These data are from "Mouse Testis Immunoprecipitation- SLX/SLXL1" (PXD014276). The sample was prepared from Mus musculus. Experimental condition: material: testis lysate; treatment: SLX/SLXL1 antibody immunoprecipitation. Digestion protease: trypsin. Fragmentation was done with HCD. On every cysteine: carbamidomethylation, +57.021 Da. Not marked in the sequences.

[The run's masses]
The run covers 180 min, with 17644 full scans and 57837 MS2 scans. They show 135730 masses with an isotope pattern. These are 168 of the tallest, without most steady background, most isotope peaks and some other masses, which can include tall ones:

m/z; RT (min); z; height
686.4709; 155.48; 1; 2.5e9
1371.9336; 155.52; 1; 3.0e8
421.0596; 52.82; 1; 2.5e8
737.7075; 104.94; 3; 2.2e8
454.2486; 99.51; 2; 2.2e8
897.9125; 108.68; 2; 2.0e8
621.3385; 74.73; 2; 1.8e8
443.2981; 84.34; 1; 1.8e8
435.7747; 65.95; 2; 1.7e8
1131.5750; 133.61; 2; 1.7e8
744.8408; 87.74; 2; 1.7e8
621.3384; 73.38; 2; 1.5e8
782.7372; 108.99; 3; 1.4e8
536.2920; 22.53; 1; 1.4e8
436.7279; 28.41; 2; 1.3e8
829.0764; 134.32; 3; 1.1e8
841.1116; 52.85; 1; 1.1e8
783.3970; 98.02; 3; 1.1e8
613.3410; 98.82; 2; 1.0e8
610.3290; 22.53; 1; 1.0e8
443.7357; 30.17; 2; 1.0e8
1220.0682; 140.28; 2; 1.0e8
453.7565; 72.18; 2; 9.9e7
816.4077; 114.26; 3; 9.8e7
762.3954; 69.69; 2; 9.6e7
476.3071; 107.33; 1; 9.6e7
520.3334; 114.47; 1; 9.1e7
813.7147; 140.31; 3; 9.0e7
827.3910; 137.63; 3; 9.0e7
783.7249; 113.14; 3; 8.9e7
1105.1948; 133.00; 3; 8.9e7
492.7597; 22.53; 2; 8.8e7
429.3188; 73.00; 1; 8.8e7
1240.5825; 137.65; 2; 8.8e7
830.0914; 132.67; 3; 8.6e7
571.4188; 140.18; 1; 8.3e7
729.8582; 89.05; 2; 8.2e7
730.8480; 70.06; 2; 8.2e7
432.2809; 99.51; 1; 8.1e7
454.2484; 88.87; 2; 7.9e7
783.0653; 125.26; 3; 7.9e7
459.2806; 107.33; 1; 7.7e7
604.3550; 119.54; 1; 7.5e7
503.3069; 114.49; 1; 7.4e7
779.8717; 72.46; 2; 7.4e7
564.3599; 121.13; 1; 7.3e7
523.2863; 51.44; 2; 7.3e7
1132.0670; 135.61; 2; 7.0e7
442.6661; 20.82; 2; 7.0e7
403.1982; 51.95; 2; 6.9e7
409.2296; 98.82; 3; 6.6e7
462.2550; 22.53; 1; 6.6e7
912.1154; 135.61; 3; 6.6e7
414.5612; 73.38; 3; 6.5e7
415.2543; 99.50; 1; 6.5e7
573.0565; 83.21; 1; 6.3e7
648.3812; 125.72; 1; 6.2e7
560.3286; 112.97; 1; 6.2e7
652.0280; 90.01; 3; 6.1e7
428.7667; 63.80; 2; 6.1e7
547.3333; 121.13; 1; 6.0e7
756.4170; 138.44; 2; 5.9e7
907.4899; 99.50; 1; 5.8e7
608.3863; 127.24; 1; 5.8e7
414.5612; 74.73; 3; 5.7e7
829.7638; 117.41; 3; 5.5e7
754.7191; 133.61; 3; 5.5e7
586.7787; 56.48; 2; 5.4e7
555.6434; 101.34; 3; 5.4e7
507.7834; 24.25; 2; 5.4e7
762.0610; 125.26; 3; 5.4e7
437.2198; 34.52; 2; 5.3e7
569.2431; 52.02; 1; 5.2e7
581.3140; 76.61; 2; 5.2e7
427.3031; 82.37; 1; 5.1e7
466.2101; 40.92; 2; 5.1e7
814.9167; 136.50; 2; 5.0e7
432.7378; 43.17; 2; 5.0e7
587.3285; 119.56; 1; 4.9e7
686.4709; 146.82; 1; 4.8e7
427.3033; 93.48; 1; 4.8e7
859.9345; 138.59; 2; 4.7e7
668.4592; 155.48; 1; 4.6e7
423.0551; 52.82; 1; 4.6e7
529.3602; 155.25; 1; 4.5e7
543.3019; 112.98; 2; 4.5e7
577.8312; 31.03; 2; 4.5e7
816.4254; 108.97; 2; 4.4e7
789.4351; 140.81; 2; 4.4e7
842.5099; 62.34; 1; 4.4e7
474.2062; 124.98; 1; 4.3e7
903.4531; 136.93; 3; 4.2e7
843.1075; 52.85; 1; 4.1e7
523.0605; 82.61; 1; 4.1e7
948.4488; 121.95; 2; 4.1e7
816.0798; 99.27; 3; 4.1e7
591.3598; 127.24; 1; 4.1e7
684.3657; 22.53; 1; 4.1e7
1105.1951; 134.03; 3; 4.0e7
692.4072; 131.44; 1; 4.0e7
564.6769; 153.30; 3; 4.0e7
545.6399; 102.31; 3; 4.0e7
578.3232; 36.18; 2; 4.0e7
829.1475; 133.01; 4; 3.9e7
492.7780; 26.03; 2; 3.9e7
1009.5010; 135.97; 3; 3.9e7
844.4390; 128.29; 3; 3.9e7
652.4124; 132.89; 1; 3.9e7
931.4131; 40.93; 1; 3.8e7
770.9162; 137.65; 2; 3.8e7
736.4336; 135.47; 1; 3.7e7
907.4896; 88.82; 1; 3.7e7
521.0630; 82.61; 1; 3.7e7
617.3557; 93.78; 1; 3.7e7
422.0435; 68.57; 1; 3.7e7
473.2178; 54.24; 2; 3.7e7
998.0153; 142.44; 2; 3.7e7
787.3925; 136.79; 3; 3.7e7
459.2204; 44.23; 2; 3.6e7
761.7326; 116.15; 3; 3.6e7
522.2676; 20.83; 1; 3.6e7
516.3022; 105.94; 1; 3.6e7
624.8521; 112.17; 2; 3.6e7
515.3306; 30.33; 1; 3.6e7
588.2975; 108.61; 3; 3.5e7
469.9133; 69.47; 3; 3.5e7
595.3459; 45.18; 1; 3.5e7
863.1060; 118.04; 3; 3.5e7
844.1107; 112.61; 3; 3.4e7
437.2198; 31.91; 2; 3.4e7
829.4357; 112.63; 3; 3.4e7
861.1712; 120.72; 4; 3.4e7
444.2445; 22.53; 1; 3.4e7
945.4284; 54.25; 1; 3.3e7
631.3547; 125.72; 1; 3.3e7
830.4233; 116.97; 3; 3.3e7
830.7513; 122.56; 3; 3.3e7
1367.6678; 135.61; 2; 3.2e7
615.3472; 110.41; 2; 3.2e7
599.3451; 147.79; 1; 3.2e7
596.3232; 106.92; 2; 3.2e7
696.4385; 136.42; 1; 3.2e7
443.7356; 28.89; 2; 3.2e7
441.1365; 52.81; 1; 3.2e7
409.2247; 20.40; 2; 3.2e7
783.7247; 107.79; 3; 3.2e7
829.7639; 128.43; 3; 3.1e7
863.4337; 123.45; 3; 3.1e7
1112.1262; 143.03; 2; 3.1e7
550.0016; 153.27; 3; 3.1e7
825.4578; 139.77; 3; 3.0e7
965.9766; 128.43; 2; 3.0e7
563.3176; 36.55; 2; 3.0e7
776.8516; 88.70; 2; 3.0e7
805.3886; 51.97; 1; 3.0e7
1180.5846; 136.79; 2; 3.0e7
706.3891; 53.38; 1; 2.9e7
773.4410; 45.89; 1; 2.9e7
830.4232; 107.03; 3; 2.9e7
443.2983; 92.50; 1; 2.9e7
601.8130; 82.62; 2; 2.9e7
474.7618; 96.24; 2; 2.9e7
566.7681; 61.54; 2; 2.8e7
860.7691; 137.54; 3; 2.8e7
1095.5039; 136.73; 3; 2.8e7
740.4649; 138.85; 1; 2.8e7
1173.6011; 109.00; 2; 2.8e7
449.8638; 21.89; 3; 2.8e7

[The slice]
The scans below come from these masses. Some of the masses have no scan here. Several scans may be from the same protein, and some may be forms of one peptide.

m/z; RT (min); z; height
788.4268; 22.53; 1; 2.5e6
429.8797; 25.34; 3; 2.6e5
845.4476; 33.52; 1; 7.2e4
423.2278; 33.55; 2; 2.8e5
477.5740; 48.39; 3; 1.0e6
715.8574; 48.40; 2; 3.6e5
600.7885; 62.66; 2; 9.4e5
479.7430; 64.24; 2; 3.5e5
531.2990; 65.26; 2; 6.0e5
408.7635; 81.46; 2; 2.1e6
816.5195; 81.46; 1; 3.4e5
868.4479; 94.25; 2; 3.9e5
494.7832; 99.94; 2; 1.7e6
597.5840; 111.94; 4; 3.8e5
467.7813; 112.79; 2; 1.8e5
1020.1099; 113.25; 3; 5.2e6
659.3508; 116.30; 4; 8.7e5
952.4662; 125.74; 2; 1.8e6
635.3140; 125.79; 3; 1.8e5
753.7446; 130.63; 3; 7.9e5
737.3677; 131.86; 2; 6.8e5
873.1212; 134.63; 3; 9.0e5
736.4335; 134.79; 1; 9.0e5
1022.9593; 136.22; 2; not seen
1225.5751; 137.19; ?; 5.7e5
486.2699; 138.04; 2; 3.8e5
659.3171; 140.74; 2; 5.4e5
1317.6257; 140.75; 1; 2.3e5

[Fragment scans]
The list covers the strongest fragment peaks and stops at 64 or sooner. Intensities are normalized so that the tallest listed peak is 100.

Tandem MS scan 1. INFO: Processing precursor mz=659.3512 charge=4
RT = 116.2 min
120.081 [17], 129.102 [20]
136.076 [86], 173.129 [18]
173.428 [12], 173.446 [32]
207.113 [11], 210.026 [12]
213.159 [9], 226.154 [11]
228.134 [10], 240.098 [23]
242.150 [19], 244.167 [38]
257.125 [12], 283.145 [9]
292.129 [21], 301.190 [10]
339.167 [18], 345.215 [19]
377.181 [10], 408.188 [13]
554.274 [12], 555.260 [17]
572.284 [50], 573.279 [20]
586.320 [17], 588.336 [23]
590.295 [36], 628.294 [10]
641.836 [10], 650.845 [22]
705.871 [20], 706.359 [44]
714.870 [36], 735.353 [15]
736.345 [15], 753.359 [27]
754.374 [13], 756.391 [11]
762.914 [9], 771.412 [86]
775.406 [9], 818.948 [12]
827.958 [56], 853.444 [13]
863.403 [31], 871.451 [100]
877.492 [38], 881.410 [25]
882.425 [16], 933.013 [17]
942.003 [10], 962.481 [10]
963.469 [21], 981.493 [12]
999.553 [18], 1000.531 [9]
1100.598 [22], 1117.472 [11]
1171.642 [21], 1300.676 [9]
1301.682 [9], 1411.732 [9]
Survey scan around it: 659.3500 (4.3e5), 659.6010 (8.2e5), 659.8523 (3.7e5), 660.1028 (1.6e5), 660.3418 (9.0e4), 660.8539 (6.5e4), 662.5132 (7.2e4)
Matched peaks: 244.167 = y2, 345.215 = y3, 588.336 = y5, 871.451 = y8, 999.553 = y9, 1100.598 = y10, 1171.642 = y11, 586.320 = y11^2, 1300.676 = y12, 650.845 = y12^2, 714.870 = y13^2, 771.412 = y14^2, 827.958 = y15^2, 877.492 = y16^2, 257.125 = b2, 590.295 = b5, 753.359 = b6, 881.410 = b7, 129.102 = y1-H2O, 226.154 = y2-H2O, 756.391 = y7-H2O, 853.444 = y8-H2O, 641.836 = y12-H2O^2, 1411.732 = y13-NH3, 705.871 = y13-H2O^2, 706.359 = y13-NH3^2, 818.948 = y15-H2O^2, 933.013 = y17-NH3^2, 240.098 = b2-NH3, 339.167 = b3-NH3, 572.284 = b5-H2O, 735.353 = b6-H2O, 863.403 = b7-H2O, 962.481 = b8-H2O, 963.469 = b8-NH3, 213.159 = internal VL, 228.134 = internal QV, 242.150 = internal LQ, 292.129 = internal YQ, 301.190 = internal ATK, 628.294 = internal PADKDT, 120.081 = imm. F, 136.076 = imm. Y, 1301.682 = y12 M+1
Plausible peptides:
1. QQVSFYQVLLQEATKPADKDTPK [near certain, 99%]

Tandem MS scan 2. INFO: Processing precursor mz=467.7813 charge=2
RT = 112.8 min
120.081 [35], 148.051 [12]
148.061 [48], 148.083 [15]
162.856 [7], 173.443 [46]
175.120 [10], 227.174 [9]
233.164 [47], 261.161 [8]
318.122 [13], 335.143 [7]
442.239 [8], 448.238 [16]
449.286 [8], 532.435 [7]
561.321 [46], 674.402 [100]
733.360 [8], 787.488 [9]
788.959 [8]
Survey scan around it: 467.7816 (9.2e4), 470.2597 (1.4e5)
Matched peaks: 175.120 = y1, 448.238 = y3, 561.321 = y4, 674.402 = y5, 787.488 = y6, 261.161 = b2, 318.122 = y2-NH3, 233.164 = a2, 120.081 = imm. F
Plausible peptides:
1. FIILLCR [near certain, 99%]

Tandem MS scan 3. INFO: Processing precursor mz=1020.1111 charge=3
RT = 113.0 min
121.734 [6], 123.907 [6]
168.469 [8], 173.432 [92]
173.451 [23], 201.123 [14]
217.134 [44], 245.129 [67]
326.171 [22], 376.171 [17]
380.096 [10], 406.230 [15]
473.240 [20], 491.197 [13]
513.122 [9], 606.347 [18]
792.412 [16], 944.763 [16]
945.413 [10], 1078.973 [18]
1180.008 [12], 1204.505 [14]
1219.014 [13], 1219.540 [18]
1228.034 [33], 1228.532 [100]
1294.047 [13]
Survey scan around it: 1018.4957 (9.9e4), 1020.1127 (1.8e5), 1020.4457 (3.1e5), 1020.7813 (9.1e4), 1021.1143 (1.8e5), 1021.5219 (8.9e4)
Matched peaks: 406.230 = y4, 606.347 = y6, 792.412 = y8, 1228.034 = y24^2, 326.171 = b3, 473.240 = b4, 1219.014 = y24-H2O^2, 201.123 = a2, 376.171 = internal PFM
Plausible peptides:
1. DLPFMPSDDATTKEEEACGGDADSLSTAK [toss-up, 60%]
2. none of these [toss-up, 40%]

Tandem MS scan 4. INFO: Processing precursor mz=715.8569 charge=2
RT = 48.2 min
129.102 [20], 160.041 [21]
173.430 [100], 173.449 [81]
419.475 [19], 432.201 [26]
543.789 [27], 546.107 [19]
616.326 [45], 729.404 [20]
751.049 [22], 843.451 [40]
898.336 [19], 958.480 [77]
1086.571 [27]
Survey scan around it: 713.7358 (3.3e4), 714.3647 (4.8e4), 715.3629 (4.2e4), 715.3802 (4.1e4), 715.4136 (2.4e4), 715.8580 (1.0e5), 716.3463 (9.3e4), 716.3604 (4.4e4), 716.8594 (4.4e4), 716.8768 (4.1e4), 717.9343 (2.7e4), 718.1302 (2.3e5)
Matched peaks: 432.201 = y3, 616.326 = y5, 729.404 = y6, 843.451 = y7, 958.480 = y8, 1086.571 = y9, 543.789 = y9^2
Plausible peptides:
1. NTEKDNLAICPR [near certain, 99%]

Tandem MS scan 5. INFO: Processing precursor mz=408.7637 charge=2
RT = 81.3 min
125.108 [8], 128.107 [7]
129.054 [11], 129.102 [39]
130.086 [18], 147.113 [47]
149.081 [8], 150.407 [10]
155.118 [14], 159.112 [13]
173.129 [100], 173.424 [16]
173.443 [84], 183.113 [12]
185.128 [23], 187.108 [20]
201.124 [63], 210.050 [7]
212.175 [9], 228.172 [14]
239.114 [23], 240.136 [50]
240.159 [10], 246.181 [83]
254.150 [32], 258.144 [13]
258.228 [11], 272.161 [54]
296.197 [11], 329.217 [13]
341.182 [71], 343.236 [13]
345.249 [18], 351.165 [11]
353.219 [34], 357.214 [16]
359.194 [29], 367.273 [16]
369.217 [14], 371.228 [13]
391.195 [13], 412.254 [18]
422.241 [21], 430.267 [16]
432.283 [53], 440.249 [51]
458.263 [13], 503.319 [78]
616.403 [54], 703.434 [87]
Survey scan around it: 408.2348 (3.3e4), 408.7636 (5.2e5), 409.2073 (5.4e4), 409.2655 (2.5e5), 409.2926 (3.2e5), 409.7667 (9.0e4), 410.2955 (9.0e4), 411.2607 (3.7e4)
Matched peaks: 147.113 = y1, 246.181 = y2, 345.249 = y3, 432.283 = y4, 503.319 = y5, 616.403 = y6, 703.434 = y7, 201.124 = b2, 129.102 = y1-H2O, 130.086 = y1-NH3, 228.172 = y2-H2O, 183.113 = b2-H2O, 296.197 = b3-H2O, 173.129 = a2, 159.112 = internal SV-CO, 185.128 = internal LA, 187.108 = internal SV, 240.136 = internal ASV-H2O, 254.150 = internal SLA-H2O, 258.144 = internal ASV, 272.161 = internal SLA, 357.214 = internal ASVV, 359.194 = internal SLAS, 371.228 = internal LASV
Plausible peptides:
1. LSLASVVK [near certain, 99%]

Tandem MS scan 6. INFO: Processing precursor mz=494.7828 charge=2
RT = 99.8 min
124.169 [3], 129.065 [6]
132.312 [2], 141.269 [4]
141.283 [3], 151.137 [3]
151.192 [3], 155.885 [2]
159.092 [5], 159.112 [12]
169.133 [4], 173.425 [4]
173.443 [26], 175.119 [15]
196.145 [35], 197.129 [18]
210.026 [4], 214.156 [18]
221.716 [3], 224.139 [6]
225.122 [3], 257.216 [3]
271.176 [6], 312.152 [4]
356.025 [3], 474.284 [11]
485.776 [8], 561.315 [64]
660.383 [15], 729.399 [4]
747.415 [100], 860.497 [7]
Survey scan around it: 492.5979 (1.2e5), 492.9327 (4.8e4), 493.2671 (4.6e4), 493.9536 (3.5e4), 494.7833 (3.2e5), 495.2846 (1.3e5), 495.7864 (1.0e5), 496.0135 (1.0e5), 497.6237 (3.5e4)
Matched peaks: 175.119 = y1, 474.284 = y3, 561.315 = y4, 660.383 = y5, 747.415 = y6, 860.497 = y7, 271.176 = y2-NH3, 729.399 = y6-H2O, 224.139 = b2-H2O, 225.122 = b2-NH3, 312.152 = b3-NH3, 214.156 = a2, 485.776 = prec-H2O^2, 159.092 = imm. W
Plausible peptides:
1. QISVSWLR [near certain, 99%]

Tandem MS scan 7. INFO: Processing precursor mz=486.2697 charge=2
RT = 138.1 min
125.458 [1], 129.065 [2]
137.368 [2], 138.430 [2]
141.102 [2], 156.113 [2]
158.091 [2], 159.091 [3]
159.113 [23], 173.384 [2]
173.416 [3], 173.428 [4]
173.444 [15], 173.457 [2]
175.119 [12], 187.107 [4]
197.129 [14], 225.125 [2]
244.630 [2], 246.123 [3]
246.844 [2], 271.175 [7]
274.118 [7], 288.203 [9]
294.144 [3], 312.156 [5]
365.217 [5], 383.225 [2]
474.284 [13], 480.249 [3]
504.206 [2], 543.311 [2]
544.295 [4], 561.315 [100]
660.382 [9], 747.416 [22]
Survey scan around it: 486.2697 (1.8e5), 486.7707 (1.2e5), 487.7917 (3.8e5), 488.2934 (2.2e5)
Against scan 6, this peptide measures about 17.03 Da lighter. Recurring here: that scan's y1, y3, y4, y5 and y6.
Matched peaks: 175.119 = y1, 288.203 = y2, 474.284 = y3, 561.315 = y4, 660.382 = y5, 747.416 = y6, 225.125 = b2, 312.156 = b3, 158.091 = y1-NH3, 271.175 = y2-NH3, 294.144 = b3-H2O, 480.249 = b5-H2O, 197.129 = a2, 159.113 = internal SV-CO, 187.107 = internal SV, 246.123 = internal SW-CO, 274.118 = internal SW, 159.091 = imm. W
Plausible peptides:
1. (pyro)-QISVSWLR [near certain, 99%]

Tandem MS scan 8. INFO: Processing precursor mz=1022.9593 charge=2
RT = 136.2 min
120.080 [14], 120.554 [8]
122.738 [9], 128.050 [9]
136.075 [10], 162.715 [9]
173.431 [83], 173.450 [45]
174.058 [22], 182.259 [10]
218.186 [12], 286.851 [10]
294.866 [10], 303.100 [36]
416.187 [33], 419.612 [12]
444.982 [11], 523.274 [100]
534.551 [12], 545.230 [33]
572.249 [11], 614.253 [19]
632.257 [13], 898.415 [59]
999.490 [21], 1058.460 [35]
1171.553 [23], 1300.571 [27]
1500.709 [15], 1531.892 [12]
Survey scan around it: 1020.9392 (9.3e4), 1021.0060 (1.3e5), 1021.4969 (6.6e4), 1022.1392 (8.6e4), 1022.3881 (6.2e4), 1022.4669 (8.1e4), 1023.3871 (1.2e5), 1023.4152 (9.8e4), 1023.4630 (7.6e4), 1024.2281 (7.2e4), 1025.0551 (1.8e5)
Matched peaks: 523.274 = y4, 898.415 = y7, 1058.460 = y8, 1171.553 = y9, 1300.571 = y10, 1500.709 = y12, 174.058 = b1, 303.100 = b2, 416.187 = b3, 545.230 = b4, 632.257 = b5, 614.253 = b5-H2O, 136.075 = imm. Y
Plausible peptides:
1. (ac)-MELESIELCPYDPNHR [near certain, 99%]

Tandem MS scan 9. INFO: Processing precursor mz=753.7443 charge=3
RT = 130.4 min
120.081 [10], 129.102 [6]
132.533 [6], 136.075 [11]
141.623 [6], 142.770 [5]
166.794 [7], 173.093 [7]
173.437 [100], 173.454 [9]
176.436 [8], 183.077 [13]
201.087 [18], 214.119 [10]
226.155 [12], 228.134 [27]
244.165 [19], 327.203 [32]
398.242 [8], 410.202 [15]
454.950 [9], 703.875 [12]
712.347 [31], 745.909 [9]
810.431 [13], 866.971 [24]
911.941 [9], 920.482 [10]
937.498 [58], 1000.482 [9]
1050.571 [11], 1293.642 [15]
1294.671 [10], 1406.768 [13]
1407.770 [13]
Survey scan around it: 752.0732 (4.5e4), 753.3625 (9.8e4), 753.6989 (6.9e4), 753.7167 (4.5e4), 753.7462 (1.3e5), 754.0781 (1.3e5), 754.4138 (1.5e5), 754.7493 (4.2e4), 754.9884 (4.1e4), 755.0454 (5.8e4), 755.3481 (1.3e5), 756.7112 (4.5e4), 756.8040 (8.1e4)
Matched peaks: 244.165 = y2, 228.134 = y4^2, 712.347 = y6, 937.498 = y8, 1050.571 = y9, 703.875 = y12^2, 810.431 = y14^2, 866.971 = y15^2, 201.087 = b2, 129.102 = y1-H2O, 226.155 = y2-H2O, 183.077 = b2-H2O, 410.202 = b4-H2O, 173.093 = a2, 214.119 = internal NV, 327.203 = internal LNV, 398.242 = internal ALNV
Plausible peptides:
1. EALNVINVIDQLPKPCPNPK [near certain, 99%]

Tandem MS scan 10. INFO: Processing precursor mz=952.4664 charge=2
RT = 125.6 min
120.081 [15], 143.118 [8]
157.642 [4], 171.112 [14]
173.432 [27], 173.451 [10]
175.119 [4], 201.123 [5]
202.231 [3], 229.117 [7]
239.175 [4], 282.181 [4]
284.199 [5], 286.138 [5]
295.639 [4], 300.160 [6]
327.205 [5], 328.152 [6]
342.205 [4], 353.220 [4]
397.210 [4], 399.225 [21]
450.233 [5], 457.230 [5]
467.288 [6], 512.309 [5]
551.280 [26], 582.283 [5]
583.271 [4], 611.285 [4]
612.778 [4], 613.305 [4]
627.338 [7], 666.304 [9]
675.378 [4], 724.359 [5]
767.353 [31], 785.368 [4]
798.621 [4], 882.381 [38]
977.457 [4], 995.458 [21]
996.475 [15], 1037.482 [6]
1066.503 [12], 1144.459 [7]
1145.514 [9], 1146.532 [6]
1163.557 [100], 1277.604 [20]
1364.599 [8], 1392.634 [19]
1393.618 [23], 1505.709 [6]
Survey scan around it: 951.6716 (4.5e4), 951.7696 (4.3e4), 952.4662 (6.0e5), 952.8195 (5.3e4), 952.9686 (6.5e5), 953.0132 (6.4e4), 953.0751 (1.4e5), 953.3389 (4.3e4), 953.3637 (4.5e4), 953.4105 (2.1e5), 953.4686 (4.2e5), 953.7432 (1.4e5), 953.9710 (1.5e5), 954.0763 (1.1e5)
Matched peaks: 175.119 = y1, 450.233 = y4, 551.280 = y5, 666.304 = y6, 767.353 = y7, 882.381 = y8, 995.458 = y9, 1066.503 = y10, 1163.557 = y11, 582.283 = y11^2, 1277.604 = y12, 1392.634 = y13, 1505.709 = y14, 171.112 = b2, 284.199 = b3, 399.225 = b4, 512.309 = b5, 627.338 = b6, 977.457 = y9-H2O, 1146.532 = y11-NH3, 724.359 = b7-NH3, 143.118 = a2, 201.123 = internal LD-CO, 229.117 = internal LD, 282.181 = internal PAL, 342.205 = internal LLD, 397.210 = internal PALD, 457.230 = internal LDLD
Plausible peptides:
1. GLLDLDNPALDTDTSSTR [near certain, 99%]

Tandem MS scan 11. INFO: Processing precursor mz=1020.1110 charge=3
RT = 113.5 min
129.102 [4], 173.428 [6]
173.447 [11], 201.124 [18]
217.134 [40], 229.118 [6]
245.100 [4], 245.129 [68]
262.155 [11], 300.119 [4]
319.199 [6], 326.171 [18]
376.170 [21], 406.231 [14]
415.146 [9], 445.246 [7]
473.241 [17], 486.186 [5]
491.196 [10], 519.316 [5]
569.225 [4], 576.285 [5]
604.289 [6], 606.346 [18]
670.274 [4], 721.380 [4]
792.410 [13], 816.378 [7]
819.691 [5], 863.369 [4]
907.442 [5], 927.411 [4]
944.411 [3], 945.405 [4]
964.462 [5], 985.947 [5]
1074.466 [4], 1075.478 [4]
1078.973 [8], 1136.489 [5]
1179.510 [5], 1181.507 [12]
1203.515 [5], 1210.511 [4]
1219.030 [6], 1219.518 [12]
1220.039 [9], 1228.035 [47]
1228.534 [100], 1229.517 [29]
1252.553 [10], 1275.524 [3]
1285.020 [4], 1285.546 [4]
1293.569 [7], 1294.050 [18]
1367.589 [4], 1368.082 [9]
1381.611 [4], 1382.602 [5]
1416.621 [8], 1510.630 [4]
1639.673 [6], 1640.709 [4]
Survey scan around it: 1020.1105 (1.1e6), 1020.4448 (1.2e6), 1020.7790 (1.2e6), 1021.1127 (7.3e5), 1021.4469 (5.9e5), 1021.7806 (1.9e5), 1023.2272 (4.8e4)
Matched peaks: 319.199 = y3, 406.231 = y4, 519.316 = y5, 606.346 = y6, 721.380 = y7, 792.410 = y8, 907.442 = y9, 964.462 = y10, 1181.507 = y12, 1252.553 = y13, 1381.611 = y14, 1510.630 = y15, 1639.673 = y16, 1179.510 = y23^2, 1228.035 = y24^2, 1293.569 = y25^2, 229.118 = b2, 326.171 = b3, 473.241 = b4, 604.289 = b5, 129.102 = y1-H2O, 1219.030 = y24-H2O^2, 1219.518 = y24-NH3^2, 1285.020 = y25-NH3^2, 201.124 = a2, 445.246 = a4, 576.285 = a5, 300.119 = internal PSD, 376.170 = internal PFM, 415.146 = internal PSDD, 486.186 = internal PSDDA, 1228.534 = y24^2 M+1
Plausible peptides:
1. DLPFMPSDDATTKEEEACGGDADSLSTAK [near certain, 99%]

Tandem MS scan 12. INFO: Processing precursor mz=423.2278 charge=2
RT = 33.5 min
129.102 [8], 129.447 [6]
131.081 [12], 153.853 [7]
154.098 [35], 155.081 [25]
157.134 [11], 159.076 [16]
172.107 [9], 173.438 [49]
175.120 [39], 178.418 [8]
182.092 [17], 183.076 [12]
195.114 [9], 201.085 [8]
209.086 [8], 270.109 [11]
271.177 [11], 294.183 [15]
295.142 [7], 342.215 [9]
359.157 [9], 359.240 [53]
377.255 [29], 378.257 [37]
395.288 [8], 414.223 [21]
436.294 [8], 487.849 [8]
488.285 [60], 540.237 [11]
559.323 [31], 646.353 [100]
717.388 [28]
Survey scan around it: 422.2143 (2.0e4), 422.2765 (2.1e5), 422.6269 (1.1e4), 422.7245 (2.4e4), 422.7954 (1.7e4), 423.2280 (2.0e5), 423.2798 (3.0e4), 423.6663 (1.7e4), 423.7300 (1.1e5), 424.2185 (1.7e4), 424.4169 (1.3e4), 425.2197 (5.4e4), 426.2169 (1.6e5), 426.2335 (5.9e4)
Matched peaks: 175.120 = y1, 359.240 = y3, 488.285 = y4, 559.323 = y5, 646.353 = y6, 717.388 = y7, 271.177 = y2-NH3, 342.215 = y3-NH3, 182.092 = b2-H2O, 183.076 = b2-NH3, 270.109 = b3-NH3, 540.237 = b6-H2O, 172.107 = a2, 414.223 = prec-H2O^2, 131.081 = internal AS-CO, 159.076 = internal AS, 359.157 = internal ASAE
Plausible peptides:
1. QASAEAIR [near certain, 99%]

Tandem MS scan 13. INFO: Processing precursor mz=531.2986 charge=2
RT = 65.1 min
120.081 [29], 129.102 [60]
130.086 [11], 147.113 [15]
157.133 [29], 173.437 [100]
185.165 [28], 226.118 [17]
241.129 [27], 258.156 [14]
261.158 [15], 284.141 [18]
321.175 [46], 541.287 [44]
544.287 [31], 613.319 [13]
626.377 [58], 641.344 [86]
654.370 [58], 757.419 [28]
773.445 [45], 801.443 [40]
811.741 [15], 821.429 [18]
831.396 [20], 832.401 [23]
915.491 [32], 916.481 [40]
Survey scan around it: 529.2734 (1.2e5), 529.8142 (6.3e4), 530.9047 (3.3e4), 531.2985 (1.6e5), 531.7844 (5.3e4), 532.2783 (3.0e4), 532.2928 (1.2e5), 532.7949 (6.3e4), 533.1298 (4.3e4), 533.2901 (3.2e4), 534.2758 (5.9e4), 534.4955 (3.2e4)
Matched peaks: 147.113 = y1, 261.158 = y2, 258.156 = b2, 541.287 = b4, 654.370 = b5, 801.443 = b6, 915.491 = b7, 129.102 = y1-H2O, 130.086 = y1-NH3, 241.129 = b2-NH3, 626.377 = a5, 773.445 = a6, 120.081 = imm. F
Plausible peptides:
1. TRPWIFNK [near certain, 99%]

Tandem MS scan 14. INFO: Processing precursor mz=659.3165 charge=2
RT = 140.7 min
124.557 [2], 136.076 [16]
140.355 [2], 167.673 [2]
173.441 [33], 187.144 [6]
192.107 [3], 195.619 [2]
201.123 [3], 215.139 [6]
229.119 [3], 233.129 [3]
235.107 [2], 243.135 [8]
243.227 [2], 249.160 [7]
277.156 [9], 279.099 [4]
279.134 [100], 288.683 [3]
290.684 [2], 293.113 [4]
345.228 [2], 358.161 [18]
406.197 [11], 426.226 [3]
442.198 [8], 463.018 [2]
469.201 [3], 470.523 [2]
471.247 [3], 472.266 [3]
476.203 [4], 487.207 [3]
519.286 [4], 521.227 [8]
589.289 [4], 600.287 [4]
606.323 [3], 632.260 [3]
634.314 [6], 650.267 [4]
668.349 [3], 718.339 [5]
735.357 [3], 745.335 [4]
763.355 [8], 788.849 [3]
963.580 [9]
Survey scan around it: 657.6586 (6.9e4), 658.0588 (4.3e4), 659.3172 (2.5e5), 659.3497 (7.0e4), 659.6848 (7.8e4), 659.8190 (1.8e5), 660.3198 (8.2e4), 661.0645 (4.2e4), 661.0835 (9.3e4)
Matched peaks: 279.134 = y2, 442.198 = y3, 718.339 = y5, 243.135 = b2, 358.161 = b3, 471.247 = b4, 600.287 = b5, 763.355 = b6, 745.335 = b6-H2O, 215.139 = a2, 735.357 = a6, 201.123 = internal DL-CO, 229.119 = internal DL, 249.160 = internal YL-CO, 277.156 = internal YL, 293.113 = internal EY, 406.197 = internal LEY, 487.207 = internal EDLE, 519.286 = internal LEYL, 521.227 = internal DLEY, 136.076 = imm. Y
Plausible peptides:
1. LEDLEYLYPY [near certain, 99%]

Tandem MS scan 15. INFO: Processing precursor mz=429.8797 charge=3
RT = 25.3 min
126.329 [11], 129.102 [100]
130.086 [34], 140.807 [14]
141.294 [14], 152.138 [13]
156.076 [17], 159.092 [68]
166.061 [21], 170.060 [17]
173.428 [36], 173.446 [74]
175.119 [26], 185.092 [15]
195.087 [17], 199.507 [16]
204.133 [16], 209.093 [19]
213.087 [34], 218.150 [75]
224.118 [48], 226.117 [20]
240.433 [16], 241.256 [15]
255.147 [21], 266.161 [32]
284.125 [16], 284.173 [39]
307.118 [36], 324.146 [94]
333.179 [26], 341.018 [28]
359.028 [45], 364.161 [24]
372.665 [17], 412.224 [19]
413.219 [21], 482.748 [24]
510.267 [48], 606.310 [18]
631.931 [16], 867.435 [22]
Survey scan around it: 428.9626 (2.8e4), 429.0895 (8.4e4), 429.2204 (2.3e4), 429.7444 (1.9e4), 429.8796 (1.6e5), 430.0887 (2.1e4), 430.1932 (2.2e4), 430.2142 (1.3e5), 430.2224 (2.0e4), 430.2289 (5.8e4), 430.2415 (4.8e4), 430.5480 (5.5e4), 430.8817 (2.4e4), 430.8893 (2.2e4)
Matched peaks: 284.173 = y2, 413.219 = y3, 510.267 = y4, 867.435 = y7, 482.748 = y8^2, 324.146 = b2, 129.102 = y1-H2O, 130.086 = y1-NH3, 266.161 = y2-H2O, 364.161 = internal PEH, 159.092 = imm. W
Plausible peptides:
1. WHPDKNPEHK [near certain, 99%]

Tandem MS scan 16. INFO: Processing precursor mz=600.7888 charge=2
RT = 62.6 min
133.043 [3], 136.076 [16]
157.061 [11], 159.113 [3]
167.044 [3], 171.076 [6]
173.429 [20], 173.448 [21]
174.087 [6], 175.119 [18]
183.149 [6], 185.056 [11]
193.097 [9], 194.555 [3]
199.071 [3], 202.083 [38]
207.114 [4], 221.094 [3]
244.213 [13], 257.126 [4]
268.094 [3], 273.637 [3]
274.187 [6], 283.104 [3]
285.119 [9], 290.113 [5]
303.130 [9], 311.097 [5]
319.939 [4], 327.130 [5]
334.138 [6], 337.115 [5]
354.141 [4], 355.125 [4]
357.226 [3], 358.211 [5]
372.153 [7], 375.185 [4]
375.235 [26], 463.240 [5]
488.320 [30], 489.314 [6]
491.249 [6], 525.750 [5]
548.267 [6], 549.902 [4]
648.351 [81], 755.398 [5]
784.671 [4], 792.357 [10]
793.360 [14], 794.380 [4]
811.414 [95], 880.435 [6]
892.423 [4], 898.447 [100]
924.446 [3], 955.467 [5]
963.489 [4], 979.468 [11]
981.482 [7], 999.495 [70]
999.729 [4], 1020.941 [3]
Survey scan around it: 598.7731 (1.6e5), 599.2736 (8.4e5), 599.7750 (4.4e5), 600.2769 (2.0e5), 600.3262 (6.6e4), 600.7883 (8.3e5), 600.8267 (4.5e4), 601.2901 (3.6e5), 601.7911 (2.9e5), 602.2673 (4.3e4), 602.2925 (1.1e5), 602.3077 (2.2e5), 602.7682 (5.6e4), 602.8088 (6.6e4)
Matched peaks: 175.119 = y1, 274.187 = y2, 375.235 = y3, 488.320 = y4, 648.351 = y5, 811.414 = y6, 898.447 = y7, 999.495 = y8, 202.083 = b2, 303.130 = b3, 357.226 = y3-H2O, 358.211 = y3-NH3, 880.435 = y7-H2O, 981.482 = y8-H2O, 491.249 = y8-H2O^2, 548.267 = y9-H2O^2, 185.056 = b2-NH3, 285.119 = b3-H2O, 372.153 = b4-H2O, 174.087 = a2, 133.043 = imm. C(cam), 136.076 = imm. Y
Plausible peptides:
1. SNTSYCLTVR [near certain, 99%]

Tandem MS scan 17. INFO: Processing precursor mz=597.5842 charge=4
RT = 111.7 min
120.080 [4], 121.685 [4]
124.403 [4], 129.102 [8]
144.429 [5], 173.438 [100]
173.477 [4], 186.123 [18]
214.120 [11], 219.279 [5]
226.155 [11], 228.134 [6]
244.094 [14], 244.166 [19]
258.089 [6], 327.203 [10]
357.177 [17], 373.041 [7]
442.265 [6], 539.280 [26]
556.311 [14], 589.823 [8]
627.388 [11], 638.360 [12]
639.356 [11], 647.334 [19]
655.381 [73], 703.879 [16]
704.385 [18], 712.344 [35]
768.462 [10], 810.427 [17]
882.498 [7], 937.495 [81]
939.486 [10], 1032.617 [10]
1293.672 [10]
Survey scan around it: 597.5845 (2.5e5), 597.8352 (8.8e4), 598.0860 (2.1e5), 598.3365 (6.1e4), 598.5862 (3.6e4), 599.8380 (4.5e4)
Compared with scan 9, the neutral mass is about 128.10 Da heavier. Shared peaks include scan 9's y2, y4^2, y6, y8, y12^2 and y14^2.
Matched peaks: 244.166 = y2, 228.134 = y4^2, 712.344 = y6, 937.495 = y8, 589.823 = y10^2, 1293.672 = y11, 647.334 = y11^2, 703.879 = y12^2, 810.427 = y14^2, 442.265 = b4, 556.311 = b5, 655.381 = b6, 768.462 = b7, 882.498 = b8, 129.102 = y1-H2O, 226.155 = y2-H2O, 539.280 = b5-NH3, 638.360 = b6-NH3, 186.123 = internal NV-CO, 214.120 = internal NV, 244.094 = internal DQ, 258.089 = internal PC, 327.203 = internal LNV, 357.177 = internal IDQ, 704.385 = y12^2 M+1
Plausible peptides:
1. KEALNVINVIDQLPKPCPNPK [near certain, 99%]

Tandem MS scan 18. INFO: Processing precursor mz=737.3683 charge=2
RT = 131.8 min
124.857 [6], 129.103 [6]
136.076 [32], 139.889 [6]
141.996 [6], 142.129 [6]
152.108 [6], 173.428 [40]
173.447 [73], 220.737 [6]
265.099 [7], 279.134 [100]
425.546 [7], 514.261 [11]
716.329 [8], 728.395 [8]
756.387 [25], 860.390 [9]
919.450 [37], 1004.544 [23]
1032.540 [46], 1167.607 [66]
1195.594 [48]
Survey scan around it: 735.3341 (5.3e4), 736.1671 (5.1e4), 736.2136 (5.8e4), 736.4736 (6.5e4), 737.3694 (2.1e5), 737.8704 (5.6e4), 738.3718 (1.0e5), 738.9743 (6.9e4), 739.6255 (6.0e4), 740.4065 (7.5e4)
Compared with scan 14, the neutral mass is about 156.10 Da heavier. Shared peaks include that scan's y2. Moved by the same mass: scan 14's b3 to 514.261 (b4 here), b5 to 756.387 (b6 here), b6 to 919.450 (b7 here).
Matched peaks: 279.134 = y2, 514.261 = b4, 756.387 = b6, 919.450 = b7, 1032.540 = b8, 1195.594 = b9, 728.395 = a6, 1004.544 = a8, 1167.607 = a9, 136.076 = imm. Y
Plausible peptides:
1. RLEDLEYLYPY [near certain, 99%]

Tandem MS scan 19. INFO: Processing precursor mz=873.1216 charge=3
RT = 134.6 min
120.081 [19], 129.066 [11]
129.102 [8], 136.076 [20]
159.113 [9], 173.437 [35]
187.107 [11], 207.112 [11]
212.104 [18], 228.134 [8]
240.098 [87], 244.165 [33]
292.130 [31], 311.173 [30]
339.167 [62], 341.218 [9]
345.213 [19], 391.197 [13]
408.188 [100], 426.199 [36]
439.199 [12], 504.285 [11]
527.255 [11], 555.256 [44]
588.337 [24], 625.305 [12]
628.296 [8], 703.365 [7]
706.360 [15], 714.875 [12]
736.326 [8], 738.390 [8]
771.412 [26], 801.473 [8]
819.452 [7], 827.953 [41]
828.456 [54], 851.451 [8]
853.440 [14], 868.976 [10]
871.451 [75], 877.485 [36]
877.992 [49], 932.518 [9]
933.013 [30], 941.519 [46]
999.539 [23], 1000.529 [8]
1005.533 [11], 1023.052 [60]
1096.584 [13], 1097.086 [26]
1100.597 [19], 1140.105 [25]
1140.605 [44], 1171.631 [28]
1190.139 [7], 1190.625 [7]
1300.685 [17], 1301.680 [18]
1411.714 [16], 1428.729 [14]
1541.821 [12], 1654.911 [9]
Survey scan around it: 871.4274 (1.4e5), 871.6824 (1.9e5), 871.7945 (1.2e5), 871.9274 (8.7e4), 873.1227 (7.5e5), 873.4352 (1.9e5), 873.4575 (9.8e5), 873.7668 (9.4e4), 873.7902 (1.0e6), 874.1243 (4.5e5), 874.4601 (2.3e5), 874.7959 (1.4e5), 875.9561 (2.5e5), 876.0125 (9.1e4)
Relative to scan 1, the neutral mass is about 17.03 Da lighter. Shared peaks include scan 1's y9, y10, y11, y12, y13^2, y14^2, y15^2 and y16^2. Moved by the same mass: scan 1's b2 to 240.098, b6 to 736.326.
Matched peaks: 244.165 = y2, 345.213 = y3, 588.337 = y5, 703.365 = y6, 871.451 = y8, 999.539 = y9, 1100.597 = y10, 1171.631 = y11, 1300.685 = y12, 1428.729 = y13, 714.875 = y13^2, 1541.821 = y14, 771.412 = y14^2, 1654.911 = y15, 827.953 = y15^2, 877.485 = y16^2, 941.519 = y17^2, 1023.052 = y18^2, 1096.584 = y19^2, 1140.105 = y20^2, 240.098 = b2, 339.167 = b3, 426.199 = b4, 736.326 = b6, 129.102 = y1-H2O, 853.440 = y8-H2O, 1411.714 = y13-NH3, 706.360 = y13-NH3^2, 819.452 = y15-NH3^2, 868.976 = y16-NH3^2, 932.518 = y17-H2O^2, 933.013 = y17-NH3^2, 408.188 = b4-H2O, 555.256 = b5-H2O, 212.104 = a2, 311.173 = a3, 159.113 = internal VS-CO, 187.107 = internal VS, 228.134 = internal QV, 292.130 = internal YQ, 341.218 = internal QVL, 391.197 = internal YQV, 439.199 = internal FYQ, 504.285 = internal YQVL, 628.296 = internal PADKDT, 120.081 = imm. F, 136.076 = imm. Y, 828.456 = y15^2 M+1, 877.992 = y16^2 M+1, 1097.086 = y19^2 M+1, 1140.605 = y20^2 M+1, 1301.680 = y12 M+1
Plausible peptides:
1. (pyro)-QQVSFYQVLLQEATKPADKDTPK [near certain, 99%]

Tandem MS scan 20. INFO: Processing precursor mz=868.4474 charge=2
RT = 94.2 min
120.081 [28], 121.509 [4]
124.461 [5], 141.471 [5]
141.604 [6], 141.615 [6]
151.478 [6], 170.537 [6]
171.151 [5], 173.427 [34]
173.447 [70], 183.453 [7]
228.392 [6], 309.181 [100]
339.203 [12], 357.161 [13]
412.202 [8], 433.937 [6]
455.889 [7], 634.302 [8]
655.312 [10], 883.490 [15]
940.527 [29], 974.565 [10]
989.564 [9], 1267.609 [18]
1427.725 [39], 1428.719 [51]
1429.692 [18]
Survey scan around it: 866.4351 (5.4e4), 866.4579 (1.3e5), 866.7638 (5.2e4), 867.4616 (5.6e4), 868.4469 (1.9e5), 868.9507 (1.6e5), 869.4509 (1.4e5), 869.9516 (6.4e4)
Matched peaks: nothing assigned
Plausible peptides: no confident match

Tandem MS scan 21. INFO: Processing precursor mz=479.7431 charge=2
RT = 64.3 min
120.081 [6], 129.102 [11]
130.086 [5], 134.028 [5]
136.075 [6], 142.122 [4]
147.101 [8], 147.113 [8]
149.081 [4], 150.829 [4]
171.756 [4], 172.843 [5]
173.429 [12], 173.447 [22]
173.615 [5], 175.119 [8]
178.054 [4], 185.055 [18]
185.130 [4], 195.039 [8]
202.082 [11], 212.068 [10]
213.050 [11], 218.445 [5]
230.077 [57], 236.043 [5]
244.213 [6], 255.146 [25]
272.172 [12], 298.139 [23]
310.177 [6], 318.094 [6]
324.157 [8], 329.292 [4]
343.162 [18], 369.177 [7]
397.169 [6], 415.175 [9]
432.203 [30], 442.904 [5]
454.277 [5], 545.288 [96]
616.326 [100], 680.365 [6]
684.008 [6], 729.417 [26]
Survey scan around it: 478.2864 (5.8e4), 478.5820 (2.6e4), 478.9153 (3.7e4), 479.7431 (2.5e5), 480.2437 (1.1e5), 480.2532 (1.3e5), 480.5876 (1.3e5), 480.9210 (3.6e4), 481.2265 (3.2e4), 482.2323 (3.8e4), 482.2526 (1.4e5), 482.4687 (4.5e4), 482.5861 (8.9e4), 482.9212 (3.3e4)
Matched peaks: 175.119 = y1, 272.172 = y2, 432.203 = y3, 545.288 = y4, 616.326 = y5, 230.077 = b2, 343.162 = b3, 255.146 = y2-NH3, 415.175 = y3-NH3, 212.068 = b2-H2O, 213.050 = b2-NH3, 397.169 = b4-NH3, 202.082 = a2, 185.130 = internal LA
Plausible peptides:
1. DNLAICPR [near certain, 99%]

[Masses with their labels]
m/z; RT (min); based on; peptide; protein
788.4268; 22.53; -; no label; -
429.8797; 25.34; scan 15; WHPDKNPEHK; Dnajb3
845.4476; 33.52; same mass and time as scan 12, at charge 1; QASAEAIR; Dnajb3
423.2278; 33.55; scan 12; QASAEAIR; Dnajb3
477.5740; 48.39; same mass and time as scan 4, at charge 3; NTEKDNLAICPR; Fndc8
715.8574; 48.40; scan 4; NTEKDNLAICPR; Fndc8
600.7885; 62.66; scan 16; SNTSYCLTVR; Fndc8
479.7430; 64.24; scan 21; DNLAICPR; Fndc8
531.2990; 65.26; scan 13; TRPWIFNK; Fndc8
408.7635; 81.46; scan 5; LSLASVVK; Fndc8
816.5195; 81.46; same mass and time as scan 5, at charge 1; LSLASVVK; Fndc8
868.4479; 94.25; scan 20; no label; -
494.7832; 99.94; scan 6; QISVSWLR; -
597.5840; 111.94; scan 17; KEALNVINVIDQLPKPCPNPK; Fndc8
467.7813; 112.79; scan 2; FIILLCR; Sec16a
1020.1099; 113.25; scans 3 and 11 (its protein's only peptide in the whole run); DLPFMPSDDATTKEEEACGGDADSLSTAK; Tdrd6 (rests on one peptide)
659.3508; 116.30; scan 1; QQVSFYQVLLQEATKPADKDTPK; Fndc8
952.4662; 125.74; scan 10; GLLDLDNPALDTDTSSTR; Fndc8
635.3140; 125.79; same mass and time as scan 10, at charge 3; GLLDLDNPALDTDTSSTR; Fndc8
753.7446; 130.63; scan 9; EALNVINVIDQLPKPCPNPK; Fndc8
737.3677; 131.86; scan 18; RLEDLEYLYPY; Fndc8
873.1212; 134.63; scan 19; (pyro)-QQVSFYQVLLQEATKPADKDTPK; Fndc8
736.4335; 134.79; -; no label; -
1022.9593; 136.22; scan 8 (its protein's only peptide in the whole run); (ac)-MELESIELCPYDPNHR; Gtsf2 (rests on one peptide)
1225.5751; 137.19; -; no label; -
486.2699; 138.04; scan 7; (pyro)-QISVSWLR; -
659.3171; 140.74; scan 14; LEDLEYLYPY; Fndc8
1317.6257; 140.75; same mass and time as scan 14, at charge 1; LEDLEYLYPY; Fndc8

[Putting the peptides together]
- Scans 1, 4, 5, 9, 10, 13, 14, 16, 17, 18, 19 and 21: 11 peptides of Fibronectin type III domain-containing protein 8 (Fndc8, Q9D2H8). These scans cover residues 18-38, 120-139, 149-166, 202-224, 227-234, 247-256 and 311-321 of its 321 residues.
- Scans 12 and 15: 2 peptides of DnaJ homolog subfamily B member 3 (Dnajb3, O35723). These scans cover residues 13-20 and 30-39 of its 242 residues.